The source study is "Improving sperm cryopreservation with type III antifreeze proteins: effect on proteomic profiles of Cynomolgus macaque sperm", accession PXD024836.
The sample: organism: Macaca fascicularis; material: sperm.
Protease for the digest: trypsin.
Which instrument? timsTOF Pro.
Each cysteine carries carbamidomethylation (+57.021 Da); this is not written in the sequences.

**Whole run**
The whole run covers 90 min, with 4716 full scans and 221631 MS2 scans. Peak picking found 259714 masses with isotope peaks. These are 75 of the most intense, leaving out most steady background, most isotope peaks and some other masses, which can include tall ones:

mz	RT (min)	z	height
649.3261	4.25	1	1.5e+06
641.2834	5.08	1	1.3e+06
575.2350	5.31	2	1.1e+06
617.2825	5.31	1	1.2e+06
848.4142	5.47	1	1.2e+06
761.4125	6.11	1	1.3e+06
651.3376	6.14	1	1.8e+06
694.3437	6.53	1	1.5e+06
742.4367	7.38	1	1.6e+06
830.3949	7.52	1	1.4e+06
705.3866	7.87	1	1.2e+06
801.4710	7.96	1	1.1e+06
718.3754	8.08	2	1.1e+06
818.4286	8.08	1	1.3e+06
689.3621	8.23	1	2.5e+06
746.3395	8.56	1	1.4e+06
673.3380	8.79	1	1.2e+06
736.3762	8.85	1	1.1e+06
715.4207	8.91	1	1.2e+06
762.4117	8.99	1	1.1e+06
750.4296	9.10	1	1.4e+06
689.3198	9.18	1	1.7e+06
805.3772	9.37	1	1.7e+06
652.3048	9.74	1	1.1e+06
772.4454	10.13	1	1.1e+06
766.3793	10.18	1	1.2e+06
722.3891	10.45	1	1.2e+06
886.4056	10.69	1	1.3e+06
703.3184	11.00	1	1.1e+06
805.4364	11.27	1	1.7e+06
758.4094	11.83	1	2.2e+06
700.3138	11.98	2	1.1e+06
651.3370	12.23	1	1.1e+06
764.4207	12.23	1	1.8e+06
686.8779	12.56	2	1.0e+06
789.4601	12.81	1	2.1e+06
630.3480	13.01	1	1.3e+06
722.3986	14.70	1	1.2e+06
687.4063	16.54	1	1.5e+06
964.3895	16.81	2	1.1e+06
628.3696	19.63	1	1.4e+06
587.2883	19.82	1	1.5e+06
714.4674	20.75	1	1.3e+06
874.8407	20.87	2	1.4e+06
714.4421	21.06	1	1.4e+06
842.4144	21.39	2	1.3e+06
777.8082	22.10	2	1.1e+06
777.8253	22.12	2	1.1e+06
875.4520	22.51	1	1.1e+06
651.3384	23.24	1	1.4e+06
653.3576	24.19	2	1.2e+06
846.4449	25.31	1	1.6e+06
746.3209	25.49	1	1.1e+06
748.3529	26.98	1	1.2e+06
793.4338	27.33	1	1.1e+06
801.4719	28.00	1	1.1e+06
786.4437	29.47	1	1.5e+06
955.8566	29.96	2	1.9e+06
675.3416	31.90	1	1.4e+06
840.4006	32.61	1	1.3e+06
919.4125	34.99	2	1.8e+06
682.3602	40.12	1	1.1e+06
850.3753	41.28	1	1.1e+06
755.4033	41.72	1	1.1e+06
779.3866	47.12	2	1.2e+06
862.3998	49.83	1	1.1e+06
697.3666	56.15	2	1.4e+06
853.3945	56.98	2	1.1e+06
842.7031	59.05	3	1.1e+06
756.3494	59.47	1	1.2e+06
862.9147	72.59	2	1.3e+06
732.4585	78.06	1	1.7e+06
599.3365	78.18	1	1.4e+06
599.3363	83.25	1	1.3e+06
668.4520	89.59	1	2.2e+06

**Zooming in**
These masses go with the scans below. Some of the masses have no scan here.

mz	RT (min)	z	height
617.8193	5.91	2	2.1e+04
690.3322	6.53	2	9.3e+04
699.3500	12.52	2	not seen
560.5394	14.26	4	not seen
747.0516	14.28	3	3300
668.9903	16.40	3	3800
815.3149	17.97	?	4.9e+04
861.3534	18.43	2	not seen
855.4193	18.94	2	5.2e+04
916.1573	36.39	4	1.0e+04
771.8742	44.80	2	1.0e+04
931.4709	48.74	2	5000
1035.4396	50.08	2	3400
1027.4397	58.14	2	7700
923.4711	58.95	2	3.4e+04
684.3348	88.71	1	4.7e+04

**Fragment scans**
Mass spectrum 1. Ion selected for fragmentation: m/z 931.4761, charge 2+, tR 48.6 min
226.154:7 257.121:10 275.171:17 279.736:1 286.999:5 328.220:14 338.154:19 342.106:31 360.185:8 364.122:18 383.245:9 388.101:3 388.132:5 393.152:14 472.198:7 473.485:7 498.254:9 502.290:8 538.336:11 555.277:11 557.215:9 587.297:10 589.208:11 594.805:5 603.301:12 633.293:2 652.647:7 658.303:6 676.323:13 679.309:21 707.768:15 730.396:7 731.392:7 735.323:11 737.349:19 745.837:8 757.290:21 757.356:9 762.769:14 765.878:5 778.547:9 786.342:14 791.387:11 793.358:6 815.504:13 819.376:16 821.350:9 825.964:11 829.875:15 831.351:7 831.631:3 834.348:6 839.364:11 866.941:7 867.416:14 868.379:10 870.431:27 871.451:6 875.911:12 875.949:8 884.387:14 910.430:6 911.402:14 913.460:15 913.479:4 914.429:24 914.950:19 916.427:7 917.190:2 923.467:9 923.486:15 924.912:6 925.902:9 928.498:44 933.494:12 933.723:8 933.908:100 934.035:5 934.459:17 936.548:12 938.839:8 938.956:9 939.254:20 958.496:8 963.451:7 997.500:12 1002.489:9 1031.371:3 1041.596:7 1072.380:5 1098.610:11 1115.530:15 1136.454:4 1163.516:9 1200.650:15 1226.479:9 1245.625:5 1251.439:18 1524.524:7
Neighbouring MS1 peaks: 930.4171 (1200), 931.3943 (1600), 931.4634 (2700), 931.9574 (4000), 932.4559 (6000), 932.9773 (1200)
Ions assigned: {"y8": 928.498, "b9": 934.459, "y2": 275.171, "y10": 1098.610, "b8": 821.350, "b5-H2O": 498.254, "y4": 502.290, "b9-H2O": 916.427, "y9": 1041.596, "y6": 730.396, "b12": 1245.625}
Putative peptide: LSTVDM[Oxidation]TGIPTLDNLQK, fairly high, 90%

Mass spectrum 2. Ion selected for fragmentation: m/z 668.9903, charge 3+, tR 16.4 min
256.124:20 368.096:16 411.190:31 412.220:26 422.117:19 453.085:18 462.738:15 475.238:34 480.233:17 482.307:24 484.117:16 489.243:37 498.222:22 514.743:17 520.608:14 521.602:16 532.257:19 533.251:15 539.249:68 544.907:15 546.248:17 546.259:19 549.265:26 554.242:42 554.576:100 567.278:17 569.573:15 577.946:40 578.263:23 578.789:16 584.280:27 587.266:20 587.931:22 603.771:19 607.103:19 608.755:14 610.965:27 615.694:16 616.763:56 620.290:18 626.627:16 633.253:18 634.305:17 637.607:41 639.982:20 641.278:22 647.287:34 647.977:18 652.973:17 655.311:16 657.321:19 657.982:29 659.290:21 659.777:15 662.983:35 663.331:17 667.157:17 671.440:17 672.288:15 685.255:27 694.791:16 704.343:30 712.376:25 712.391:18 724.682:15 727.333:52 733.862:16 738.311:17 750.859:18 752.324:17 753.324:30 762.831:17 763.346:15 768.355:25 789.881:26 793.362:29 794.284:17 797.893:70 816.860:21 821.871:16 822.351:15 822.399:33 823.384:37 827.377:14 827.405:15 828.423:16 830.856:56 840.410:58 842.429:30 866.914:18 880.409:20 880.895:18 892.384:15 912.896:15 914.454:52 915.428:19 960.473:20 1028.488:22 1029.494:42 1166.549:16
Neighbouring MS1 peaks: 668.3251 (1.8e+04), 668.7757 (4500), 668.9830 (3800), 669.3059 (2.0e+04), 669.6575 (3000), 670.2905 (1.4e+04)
Ions assigned: {"y14²⁺": 797.893, "b5": 539.249, "b8": 840.410, "b15²⁺": 830.856, "b7": 727.333, "y8": 914.454, "y15³⁺": 577.946, "b8-NH3": 823.384, "b9²⁺": 489.243, "precursor-H2O³⁺": 662.983, "b12²⁺": 647.287, "b8-H2O": 822.399, "b4": 411.190, "b14-H2O²⁺": 753.324, "y16³⁺": 610.965, "y4": 482.307, "y9": 1028.488, "b16²⁺": 880.409, "b3-H2O": 256.124, "y17³⁺": 639.982, "b10²⁺": 546.259, "y6": 712.391, "b9-H2O²⁺": 480.233, "precursor-NH3³⁺": 663.331, "y9²⁺": 514.743, "y13²⁺": 733.862, "b15-H2O²⁺": 821.871, "y7": 827.405, "b15-NH3²⁺": 822.351}
Putative peptide: SSVHQTSLHNSDTEHVVK, high, 99%

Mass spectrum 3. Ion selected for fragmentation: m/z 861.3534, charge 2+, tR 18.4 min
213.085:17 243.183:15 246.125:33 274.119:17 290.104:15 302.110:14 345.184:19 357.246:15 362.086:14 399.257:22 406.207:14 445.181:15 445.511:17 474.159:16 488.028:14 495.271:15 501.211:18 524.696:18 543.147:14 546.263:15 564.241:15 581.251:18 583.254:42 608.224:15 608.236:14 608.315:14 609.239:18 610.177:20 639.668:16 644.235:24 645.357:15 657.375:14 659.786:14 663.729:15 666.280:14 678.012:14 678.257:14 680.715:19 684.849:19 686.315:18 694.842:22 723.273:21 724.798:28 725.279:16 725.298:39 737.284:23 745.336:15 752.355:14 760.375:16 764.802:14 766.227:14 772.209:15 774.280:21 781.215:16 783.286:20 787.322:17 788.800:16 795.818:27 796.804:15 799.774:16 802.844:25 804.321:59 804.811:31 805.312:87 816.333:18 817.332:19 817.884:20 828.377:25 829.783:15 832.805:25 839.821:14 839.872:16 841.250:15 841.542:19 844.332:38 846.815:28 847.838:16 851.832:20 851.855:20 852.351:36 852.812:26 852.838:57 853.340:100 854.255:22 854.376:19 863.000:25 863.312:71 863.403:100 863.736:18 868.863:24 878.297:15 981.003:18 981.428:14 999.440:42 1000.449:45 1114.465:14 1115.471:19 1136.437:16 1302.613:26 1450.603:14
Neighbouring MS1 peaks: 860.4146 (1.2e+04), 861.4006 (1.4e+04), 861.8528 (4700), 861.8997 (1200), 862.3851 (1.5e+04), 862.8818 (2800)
Ions assigned: {"precursor-NH3²⁺ isotope": 853.340, "precursor-NH3²⁺": 852.838, "y9 isotope": 1000.449, "y9": 999.440, "y13²⁺ isotope": 725.298, "precursor-H2O²⁺": 852.351, "a2": 246.125, "y14²⁺": 804.811, "y13²⁺": 724.798, "y7": 828.377, "b6": 723.273, "y10 isotope": 1115.471, "b2": 274.119, "b4": 445.181, "y10": 1114.465, "y5-H2O": 608.315, "y9-H2O": 981.428}
Putative peptide: LCGNYDGNSDNDHLK, medium, 65%

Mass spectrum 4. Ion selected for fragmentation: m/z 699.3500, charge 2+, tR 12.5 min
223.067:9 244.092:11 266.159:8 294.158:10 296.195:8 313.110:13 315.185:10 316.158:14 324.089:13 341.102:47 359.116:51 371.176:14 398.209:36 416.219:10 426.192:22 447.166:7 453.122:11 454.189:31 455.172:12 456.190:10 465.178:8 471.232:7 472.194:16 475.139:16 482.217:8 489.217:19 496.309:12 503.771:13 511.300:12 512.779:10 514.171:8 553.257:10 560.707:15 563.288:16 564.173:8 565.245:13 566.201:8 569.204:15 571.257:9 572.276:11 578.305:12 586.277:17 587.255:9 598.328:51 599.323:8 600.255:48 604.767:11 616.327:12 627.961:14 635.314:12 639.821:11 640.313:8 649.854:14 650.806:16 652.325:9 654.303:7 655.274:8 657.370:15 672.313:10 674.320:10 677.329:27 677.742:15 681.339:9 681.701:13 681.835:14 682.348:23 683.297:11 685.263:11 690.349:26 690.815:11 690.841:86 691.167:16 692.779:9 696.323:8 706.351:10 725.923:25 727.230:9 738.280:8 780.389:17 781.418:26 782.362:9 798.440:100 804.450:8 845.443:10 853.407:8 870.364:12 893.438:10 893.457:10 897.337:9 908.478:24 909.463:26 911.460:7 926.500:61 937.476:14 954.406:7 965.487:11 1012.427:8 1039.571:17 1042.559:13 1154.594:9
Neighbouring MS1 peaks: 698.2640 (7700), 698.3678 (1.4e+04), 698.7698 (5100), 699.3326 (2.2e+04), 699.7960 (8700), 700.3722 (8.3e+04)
Ions assigned: {"y7": 798.440, "precursor-NH3²⁺": 690.841, "y8": 926.500, "b3": 359.116, "y5": 598.328, "b5": 600.255, "b3-H2O": 341.102, "y3": 398.209, "b4-H2O": 454.189, "y7-NH3": 781.418, "precursor-H2O²⁺": 690.349, "y8-NH3": 909.463, "y8-H2O": 908.478, "y6-NH3": 682.348, "y9": 1039.571, "b4": 472.194, "b8-NH3": 870.364, "y4": 511.300, "b4-NH3": 455.172, "b2": 244.092, "y10": 1154.594, "b7-H2O": 782.362, "y2-H2O": 266.159}
Putative peptide: ENDLQVTSLNHK, high, 98%

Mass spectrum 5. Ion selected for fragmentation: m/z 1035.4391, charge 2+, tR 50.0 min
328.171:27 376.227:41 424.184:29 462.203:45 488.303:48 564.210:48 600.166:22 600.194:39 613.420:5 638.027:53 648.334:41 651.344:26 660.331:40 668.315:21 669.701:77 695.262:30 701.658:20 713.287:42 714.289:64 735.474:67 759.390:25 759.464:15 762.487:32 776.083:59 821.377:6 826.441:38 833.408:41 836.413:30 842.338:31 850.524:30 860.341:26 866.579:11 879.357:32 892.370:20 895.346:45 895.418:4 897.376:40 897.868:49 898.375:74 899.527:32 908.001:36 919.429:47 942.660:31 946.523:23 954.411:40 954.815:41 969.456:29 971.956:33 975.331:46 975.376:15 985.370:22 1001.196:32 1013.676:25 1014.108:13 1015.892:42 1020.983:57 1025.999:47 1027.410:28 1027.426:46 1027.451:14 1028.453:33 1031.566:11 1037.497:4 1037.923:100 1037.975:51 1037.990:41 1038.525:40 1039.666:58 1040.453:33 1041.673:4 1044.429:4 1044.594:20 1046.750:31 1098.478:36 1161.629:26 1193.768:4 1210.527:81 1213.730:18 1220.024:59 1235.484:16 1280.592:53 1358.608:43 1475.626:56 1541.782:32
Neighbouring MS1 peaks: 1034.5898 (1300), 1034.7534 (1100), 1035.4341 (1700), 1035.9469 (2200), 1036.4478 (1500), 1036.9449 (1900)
Ions assigned: {"y10": 1210.527, "y4": 488.303, "b6": 713.287, "y5": 648.334, "y15²⁺": 897.376, "b7-H2O": 842.338, "b6-H2O": 695.262, "y7": 836.413, "b3": 424.184, "b7": 860.341}
Putative peptide: YLM[Oxidation]SSDFNEMSTCIIDK, fairly high, 90%

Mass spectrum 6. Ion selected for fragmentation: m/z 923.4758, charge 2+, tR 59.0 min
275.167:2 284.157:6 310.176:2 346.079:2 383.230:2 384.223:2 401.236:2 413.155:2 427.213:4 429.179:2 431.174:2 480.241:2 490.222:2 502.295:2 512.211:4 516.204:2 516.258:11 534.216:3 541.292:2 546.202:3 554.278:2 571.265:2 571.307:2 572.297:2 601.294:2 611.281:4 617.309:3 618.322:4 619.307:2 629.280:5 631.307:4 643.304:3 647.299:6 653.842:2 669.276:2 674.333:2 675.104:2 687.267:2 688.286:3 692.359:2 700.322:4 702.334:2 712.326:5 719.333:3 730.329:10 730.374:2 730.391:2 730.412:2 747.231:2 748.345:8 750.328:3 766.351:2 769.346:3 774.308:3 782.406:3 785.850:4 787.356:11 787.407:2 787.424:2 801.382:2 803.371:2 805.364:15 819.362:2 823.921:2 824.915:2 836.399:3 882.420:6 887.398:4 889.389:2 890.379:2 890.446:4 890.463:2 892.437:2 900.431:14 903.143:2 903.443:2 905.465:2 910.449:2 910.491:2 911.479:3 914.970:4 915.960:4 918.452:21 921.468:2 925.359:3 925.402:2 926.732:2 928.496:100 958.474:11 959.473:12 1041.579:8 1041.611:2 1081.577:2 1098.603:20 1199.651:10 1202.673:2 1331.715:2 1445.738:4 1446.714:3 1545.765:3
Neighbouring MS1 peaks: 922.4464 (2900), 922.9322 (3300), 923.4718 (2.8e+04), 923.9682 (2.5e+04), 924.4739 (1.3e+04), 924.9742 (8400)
Against scan 1, the neutral mass is about 16.00 Da lighter. The peaks in common include scan 1's y2, y4, y6, y8, y9 and y10. Moved by the same mass: scan 1's b8 to 805.364, b9 to 918.452.
Ions assigned: {"y8": 928.496, "b9": 918.452, "y10": 1098.603, "b8": 805.364, "b9-H2O": 900.431, "b8-H2O": 787.356, "b5": 516.258, "y11": 1199.651, "b7-H2O": 730.329, "y9": 1041.579, "b7": 748.345, "b6": 647.299, "b3-H2O": 284.157, "b6-H2O": 629.280, "PTLD internal": 427.213, "y13": 1445.738, "precursor-NH3²⁺": 914.970, "y5": 617.309, "y8-NH3": 911.479, "a6": 619.307, "y4": 502.295, "y8-H2O": 910.491, "y10-NH3": 1081.577, "b4": 401.236, "y10-NH3²⁺": 541.292, "y6": 730.412, "b4-H2O": 383.230, "y2": 275.167}
Putative peptide: LSTVDMTGIPTLDNLQK, high, 99%

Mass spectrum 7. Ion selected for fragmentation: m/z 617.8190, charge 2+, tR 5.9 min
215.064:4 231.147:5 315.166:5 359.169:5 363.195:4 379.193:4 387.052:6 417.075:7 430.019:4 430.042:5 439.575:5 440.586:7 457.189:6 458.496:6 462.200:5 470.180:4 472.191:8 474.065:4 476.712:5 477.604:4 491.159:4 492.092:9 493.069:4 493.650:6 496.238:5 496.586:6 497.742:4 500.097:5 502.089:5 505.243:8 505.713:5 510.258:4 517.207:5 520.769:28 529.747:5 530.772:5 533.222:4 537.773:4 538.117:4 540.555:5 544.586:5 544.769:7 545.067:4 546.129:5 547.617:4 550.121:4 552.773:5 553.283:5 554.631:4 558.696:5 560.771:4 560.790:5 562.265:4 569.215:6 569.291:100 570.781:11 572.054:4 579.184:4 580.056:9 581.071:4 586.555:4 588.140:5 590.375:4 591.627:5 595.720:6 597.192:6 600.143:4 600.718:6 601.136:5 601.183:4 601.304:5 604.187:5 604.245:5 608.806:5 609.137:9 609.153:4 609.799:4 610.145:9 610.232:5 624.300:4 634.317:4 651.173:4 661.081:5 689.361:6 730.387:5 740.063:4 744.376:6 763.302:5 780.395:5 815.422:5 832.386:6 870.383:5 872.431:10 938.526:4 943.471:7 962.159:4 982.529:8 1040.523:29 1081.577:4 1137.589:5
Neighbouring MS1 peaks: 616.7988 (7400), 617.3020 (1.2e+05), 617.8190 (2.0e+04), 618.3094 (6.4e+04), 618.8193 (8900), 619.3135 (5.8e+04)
Ions assigned: {"y11²⁺": 569.291, "y10": 1040.523, "y10²⁺": 520.769, "y8": 872.431, "b11²⁺": 544.769, "y9": 943.471, "y6": 744.376, "y11-NH3²⁺": 560.790, "precursor-H2O²⁺": 608.806, "y7": 815.422, "y11": 1137.589, "b4": 363.195, "PQED internal": 470.180}
Putative peptide: PPPAGAKPQEDK, high, 99%

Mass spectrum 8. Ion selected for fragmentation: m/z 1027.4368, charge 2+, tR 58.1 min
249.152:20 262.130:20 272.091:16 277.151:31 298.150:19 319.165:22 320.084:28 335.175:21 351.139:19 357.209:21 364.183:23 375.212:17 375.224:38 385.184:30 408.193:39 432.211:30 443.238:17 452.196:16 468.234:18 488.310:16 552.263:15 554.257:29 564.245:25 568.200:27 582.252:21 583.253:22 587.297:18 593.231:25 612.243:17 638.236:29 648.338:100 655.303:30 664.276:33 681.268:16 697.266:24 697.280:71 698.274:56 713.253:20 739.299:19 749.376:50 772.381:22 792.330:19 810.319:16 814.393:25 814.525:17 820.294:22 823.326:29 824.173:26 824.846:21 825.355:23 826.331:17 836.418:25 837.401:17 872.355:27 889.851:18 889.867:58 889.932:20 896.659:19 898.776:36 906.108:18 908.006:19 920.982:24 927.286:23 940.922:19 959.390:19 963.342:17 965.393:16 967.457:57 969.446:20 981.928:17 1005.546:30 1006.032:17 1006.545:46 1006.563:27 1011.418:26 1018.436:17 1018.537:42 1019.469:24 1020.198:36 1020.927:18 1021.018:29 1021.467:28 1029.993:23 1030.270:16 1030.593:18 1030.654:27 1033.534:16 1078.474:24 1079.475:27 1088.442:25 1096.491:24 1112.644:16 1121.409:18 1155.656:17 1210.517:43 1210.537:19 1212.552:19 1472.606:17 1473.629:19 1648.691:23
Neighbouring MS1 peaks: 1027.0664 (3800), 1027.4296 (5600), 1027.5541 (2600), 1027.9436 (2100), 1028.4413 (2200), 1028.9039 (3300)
Compared with scan 5, this peptide measures about 16.00 Da lighter. Recurring here: that scan's y4, y5, y7 and y10. Moved by the same mass: that scan's b6 to 697.280.
Ions assigned: {"y5": 648.338, "b6": 697.280, "y8": 967.457, "y6": 749.376, "b3": 408.193, "y3": 375.224, "b2": 277.151, "a5": 554.257, "y9-NH3": 1079.475, "y7": 836.418, "b5-H2O": 564.245, "y9": 1096.491, "y9-H2O": 1078.474, "b5": 582.252, "y3-H2O": 357.209, "y10": 1210.537, "precursor-H2O²⁺": 1018.436, "y12": 1472.606, "b7-H2O": 826.331, "y4": 488.310}
Putative peptide: YLMSSDFNEMSTCIIDK, high, 99%

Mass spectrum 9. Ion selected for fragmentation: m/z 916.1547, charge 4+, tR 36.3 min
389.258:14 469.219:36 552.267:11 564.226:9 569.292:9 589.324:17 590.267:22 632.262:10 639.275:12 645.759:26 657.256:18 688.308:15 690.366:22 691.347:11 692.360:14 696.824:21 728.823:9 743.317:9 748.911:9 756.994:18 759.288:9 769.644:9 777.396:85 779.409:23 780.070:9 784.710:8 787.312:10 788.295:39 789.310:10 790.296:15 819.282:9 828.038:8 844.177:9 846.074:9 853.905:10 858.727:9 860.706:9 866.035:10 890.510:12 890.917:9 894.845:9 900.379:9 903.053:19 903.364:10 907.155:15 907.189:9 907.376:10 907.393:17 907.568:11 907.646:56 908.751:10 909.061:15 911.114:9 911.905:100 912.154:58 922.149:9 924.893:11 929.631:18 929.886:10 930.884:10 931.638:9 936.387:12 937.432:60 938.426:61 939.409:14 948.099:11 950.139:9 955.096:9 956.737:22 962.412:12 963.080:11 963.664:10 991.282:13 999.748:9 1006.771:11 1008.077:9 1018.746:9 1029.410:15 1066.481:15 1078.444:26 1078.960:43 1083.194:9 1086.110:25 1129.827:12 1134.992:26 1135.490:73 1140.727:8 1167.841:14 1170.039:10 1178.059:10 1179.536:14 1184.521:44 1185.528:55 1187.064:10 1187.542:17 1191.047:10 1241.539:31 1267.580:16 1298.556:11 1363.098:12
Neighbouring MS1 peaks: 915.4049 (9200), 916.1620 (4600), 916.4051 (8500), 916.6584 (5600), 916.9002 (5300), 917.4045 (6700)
Ions assigned: {"precursor-NH3⁴⁺": 911.905, "y7": 777.396, "b20²⁺": 1135.490, "y8": 937.432, "precursor-NH3⁴⁺ isotope": 912.154, "b19²⁺": 1078.960, "y8²⁺": 469.219, "y10²⁺": 590.267, "y6": 690.366, "y12²⁺": 696.824, "y5": 589.324, "y22²⁺": 1267.580, "y12-NH3²⁺": 688.308, "b24³⁺": 909.061, "b18²⁺": 1029.410, "y10": 1179.536, "y31³⁺": 1167.841, "b24²⁺": 1363.098, "b25³⁺": 962.412, "b30³⁺": 1129.827, "b7": 789.310, "b13-NH3²⁺": 759.288}
Putative peptide: CIHSGAM[Dioxidation]PQNYQDSLGHEVIVNNQCSTNSLQK, very low, 35%

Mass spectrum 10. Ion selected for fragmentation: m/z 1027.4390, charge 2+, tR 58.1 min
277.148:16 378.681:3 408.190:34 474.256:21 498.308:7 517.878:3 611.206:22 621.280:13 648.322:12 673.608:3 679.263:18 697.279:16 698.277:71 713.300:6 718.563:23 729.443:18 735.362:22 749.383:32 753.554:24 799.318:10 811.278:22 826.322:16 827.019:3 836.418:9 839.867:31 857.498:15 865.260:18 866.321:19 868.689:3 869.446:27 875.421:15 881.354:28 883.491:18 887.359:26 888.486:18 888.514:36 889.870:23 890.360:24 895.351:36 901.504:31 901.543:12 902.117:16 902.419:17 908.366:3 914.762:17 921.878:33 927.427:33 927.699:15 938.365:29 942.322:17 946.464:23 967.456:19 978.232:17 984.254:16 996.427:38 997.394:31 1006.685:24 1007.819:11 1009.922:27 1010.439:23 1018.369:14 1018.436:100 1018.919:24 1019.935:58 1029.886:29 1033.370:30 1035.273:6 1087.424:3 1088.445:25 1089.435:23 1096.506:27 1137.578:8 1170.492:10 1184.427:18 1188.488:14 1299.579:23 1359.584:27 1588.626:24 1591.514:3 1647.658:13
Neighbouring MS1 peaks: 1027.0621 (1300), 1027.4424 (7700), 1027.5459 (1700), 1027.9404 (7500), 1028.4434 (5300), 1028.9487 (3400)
The same precursor as scan 8 and at about the same time. The peaks in common include scan 8's b3, b6, y6, y7, y8 and y9.
Ions assigned: {"precursor-H2O²⁺": 1018.436, "b3": 408.190, "y6": 749.383, "y9": 1096.506, "precursor-NH3²⁺": 1018.919, "y8": 967.456, "b6-H2O": 679.263, "b6": 697.279, "y7": 836.418, "b9": 1087.424}
Putative peptide: YLMSSDFNEMSTCIIDK, fairly high, 90%

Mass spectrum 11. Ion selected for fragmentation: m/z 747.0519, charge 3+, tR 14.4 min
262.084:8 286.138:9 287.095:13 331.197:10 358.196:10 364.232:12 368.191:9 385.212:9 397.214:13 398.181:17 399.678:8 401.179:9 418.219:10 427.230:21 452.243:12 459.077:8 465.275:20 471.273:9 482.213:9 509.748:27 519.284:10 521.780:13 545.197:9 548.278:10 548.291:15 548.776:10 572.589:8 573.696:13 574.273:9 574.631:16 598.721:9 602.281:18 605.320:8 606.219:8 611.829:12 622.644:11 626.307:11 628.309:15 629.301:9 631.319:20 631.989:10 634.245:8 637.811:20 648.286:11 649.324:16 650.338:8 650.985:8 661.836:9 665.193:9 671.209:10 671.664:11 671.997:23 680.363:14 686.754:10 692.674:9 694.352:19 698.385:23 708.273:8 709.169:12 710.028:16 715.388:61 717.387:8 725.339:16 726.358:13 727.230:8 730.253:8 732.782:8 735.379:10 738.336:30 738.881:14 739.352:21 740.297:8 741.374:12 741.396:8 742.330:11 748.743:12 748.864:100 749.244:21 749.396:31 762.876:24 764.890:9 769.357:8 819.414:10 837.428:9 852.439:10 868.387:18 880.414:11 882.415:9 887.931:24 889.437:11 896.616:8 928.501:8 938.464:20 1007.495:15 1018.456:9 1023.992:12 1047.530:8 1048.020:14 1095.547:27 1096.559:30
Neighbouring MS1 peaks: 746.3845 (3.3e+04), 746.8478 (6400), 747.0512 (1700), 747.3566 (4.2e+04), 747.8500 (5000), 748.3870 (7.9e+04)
Ions assigned: {"y7": 715.388, "b13²⁺": 762.876, "y16²⁺": 887.931, "y18³⁺ isotope": 671.997, "y7-NH3": 698.385, "y17²⁺": 938.464, "b11²⁺": 637.811, "b4": 465.275, "b12²⁺": 694.352, "b10²⁺": 602.281, "y13²⁺": 680.363, "precursor-NH3³⁺": 741.374, "b3": 364.232, "y12²⁺": 611.829, "y18³⁺": 671.664, "b7": 880.414, "y3": 331.197, "y5": 519.284, "y8": 852.439, "y7²⁺": 358.196, "y8-NH3²⁺": 418.219, "y15²⁺": 819.414, "STP internal": 286.138}
Putative peptide: LLHTHYDHVSALHPVSTPSK, fairly high, 90%

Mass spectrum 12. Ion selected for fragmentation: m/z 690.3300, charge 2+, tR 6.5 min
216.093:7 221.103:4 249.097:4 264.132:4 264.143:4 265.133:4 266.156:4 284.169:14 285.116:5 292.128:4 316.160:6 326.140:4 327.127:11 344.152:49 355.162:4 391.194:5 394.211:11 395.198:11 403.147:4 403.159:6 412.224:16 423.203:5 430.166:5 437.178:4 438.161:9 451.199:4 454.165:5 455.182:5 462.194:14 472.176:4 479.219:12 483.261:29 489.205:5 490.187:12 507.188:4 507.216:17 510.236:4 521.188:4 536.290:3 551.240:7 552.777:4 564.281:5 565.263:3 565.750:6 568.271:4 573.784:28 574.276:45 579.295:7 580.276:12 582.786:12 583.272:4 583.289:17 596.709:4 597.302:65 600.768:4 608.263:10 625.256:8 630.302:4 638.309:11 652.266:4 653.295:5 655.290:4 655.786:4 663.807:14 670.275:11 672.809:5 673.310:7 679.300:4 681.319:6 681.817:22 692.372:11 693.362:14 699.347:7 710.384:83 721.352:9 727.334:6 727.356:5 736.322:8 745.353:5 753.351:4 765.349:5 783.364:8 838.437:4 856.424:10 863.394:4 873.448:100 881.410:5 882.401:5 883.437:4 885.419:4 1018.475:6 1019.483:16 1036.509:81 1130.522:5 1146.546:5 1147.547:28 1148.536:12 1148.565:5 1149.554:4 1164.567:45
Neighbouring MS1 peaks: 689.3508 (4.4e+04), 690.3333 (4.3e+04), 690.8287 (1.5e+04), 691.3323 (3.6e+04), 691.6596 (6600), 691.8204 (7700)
Ions assigned: {"y7": 873.448, "y6": 710.384, "y8": 1036.509, "y5": 597.302, "b3": 344.152, "y9": 1164.567, "y9-NH3²⁺": 574.276, "y4": 483.261, "y9-NH3": 1147.547, "precursor-NH3²⁺": 681.817, "b4": 507.216, "y9²⁺ isotope": 583.289, "y3": 412.224, "y8-NH3": 1019.483, "y6-NH3": 693.362, "y2": 284.169, "y9²⁺": 582.786, "a4": 479.219, "y5-NH3": 580.276, "b4-NH3": 490.187, "b3-NH3": 327.127, "b5": 670.275, "y3-NH3": 395.198, "y10-NH3²⁺": 638.309, "y7-NH3": 856.424, "b6": 783.364, "b2": 216.093, "a3": 316.160, "precursor-H2O²⁺": 681.319, "YLN internal": 391.194, "b4-H2O": 489.205, "b6-H2O": 765.349, "QY internal": 292.128, "NAQH internal": 451.199, "y2-H2O": 266.156, "QYYL internal": 568.271, "b3-H2O": 326.140, "QY-CO internal": 264.132, "b5-H2O": 652.266}
Putative peptide: SQQYYLNAQHK, high, 99%

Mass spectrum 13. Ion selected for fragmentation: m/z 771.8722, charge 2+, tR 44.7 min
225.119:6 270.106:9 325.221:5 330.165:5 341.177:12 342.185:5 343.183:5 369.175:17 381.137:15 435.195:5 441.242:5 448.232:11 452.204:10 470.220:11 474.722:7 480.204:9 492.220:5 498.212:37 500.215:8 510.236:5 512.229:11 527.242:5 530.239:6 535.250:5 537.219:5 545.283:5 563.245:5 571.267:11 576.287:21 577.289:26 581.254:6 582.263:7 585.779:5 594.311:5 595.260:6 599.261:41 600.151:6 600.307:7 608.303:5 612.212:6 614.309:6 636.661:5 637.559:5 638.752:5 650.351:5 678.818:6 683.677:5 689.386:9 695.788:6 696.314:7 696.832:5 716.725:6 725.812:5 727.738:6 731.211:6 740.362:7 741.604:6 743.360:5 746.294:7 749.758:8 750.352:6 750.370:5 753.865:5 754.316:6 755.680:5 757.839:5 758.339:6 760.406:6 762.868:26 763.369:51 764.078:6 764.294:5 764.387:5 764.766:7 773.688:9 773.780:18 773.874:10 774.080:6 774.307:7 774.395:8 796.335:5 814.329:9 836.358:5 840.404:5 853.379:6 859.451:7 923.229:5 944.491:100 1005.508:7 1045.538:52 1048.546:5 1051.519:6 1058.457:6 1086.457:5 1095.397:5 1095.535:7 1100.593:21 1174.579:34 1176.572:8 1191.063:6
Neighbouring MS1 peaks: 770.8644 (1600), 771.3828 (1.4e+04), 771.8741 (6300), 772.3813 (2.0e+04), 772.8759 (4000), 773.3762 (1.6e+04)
Ions assigned: {"y8": 944.491, "y9": 1045.538, "precursor-NH3²⁺": 763.369, "b6": 599.261, "b5": 498.212, "y10": 1174.579, "precursor-H2O²⁺": 762.868, "y4": 576.287, "b4": 369.175, "a4": 341.177, "a5": 470.220, "y3": 448.232, "a6": 571.267, "b3": 270.106, "b5-H2O": 480.204, "b7": 696.314, "y6": 760.406, "b6-H2O": 581.254, "VET internal": 330.165, "y13²⁺": 743.360}
Putative peptide: GPDVETPSAIQICR, high, 99%

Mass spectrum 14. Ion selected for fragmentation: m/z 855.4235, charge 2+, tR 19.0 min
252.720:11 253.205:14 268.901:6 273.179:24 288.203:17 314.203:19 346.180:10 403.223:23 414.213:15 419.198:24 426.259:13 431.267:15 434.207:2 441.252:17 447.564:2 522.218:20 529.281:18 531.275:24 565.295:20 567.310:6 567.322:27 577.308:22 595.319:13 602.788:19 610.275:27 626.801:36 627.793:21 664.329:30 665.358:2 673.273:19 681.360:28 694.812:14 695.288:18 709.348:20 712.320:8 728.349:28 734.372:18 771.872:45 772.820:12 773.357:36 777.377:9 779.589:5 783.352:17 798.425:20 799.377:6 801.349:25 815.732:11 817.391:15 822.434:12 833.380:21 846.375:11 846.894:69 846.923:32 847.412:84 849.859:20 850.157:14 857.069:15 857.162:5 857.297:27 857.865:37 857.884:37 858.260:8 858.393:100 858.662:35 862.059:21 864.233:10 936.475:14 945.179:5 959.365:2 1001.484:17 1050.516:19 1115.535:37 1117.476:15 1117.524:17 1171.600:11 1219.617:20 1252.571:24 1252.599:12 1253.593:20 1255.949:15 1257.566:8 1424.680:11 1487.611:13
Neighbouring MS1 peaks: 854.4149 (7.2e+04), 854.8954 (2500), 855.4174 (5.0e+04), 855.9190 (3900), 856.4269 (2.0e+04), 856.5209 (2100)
Ions assigned: {"y9": 1115.535, "y10²⁺": 626.801, "precursor-NH3²⁺": 846.923, "a7": 681.360, "a6": 567.322, "y4": 531.275, "y3": 403.223, "b6-H2O": 577.308, "b7": 709.348, "b10": 1050.516, "y8": 1001.484, "y2": 288.203, "b9": 936.475, "b6": 595.319, "y10": 1252.599, "b8": 822.434, "b7-H2O²⁺": 346.180}
Putative peptide: SGSIIHNLNNEQDIR, high, 99%

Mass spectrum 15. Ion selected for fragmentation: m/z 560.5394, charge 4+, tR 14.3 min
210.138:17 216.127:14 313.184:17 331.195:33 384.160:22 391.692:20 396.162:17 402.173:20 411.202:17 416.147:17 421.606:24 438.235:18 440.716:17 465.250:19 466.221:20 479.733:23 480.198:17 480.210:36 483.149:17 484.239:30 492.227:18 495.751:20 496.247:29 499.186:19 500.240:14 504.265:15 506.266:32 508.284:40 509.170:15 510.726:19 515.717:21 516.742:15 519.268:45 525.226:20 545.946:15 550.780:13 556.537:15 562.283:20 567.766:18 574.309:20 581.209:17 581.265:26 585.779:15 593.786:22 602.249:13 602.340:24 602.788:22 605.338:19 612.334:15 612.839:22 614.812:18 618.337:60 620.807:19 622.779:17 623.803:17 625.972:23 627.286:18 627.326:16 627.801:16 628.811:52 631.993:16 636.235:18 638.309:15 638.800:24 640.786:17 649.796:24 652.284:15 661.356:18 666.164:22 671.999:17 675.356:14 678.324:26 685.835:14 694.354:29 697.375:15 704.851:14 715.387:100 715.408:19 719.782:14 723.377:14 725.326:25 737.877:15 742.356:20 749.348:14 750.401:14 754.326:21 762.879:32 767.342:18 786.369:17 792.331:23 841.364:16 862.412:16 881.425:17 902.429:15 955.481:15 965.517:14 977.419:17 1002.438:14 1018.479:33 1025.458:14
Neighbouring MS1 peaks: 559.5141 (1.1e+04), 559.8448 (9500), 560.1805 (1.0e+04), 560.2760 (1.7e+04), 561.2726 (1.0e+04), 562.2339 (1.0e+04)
The same neutral mass as scan 11, in a different charge state and at about the same time. Shared peaks include that scan's b12²⁺, b13²⁺ and y3.
Ions assigned: {"y6": 618.337, "b11-H2O²⁺": 628.811, "y5": 519.268, "y3": 331.195, "b13²⁺": 762.879, "b12²⁺": 694.354, "b5": 602.340, "y17³⁺": 625.972, "THY-H2O internal": 384.160, "THY internal": 402.173, "b15³⁺": 574.309, "y7": 715.408, "y3-H2O": 313.184, "b7²⁺": 440.716, "b7-H2O": 862.412, "y7-H2O": 697.375, "y14²⁺": 737.877, "b8-H2O²⁺": 500.240, "y9": 965.517}
Putative peptide: LLHTHYDHVSALHPVSTPSK, fairly high, 90%

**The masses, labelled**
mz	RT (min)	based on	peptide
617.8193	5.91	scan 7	PPPAGAKPQEDK
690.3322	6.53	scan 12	SQQYYLNAQHK
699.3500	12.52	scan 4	ENDLQVTSLNHK
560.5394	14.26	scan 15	LLHTHYDHVSALHPVSTPSK
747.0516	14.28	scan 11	LLHTHYDHVSALHPVSTPSK
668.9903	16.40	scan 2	SSVHQTSLHNSDTEHVVK
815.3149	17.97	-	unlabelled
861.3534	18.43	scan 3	LCGNYDGNSDNDHLK (uncertain)
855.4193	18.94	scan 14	SGSIIHNLNNEQDIR
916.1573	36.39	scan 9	CIHSGAM[Dioxidation]PQNYQDSLGHEVIVNNQCSTNSLQK (only a guess)
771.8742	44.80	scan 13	GPDVETPSAIQICR
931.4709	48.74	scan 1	LSTVDM[Oxidation]TGIPTLDNLQK
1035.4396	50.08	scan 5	YLM[Oxidation]SSDFNEMSTCIIDK
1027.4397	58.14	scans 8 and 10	YLMSSDFNEMSTCIIDK
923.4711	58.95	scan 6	LSTVDMTGIPTLDNLQK
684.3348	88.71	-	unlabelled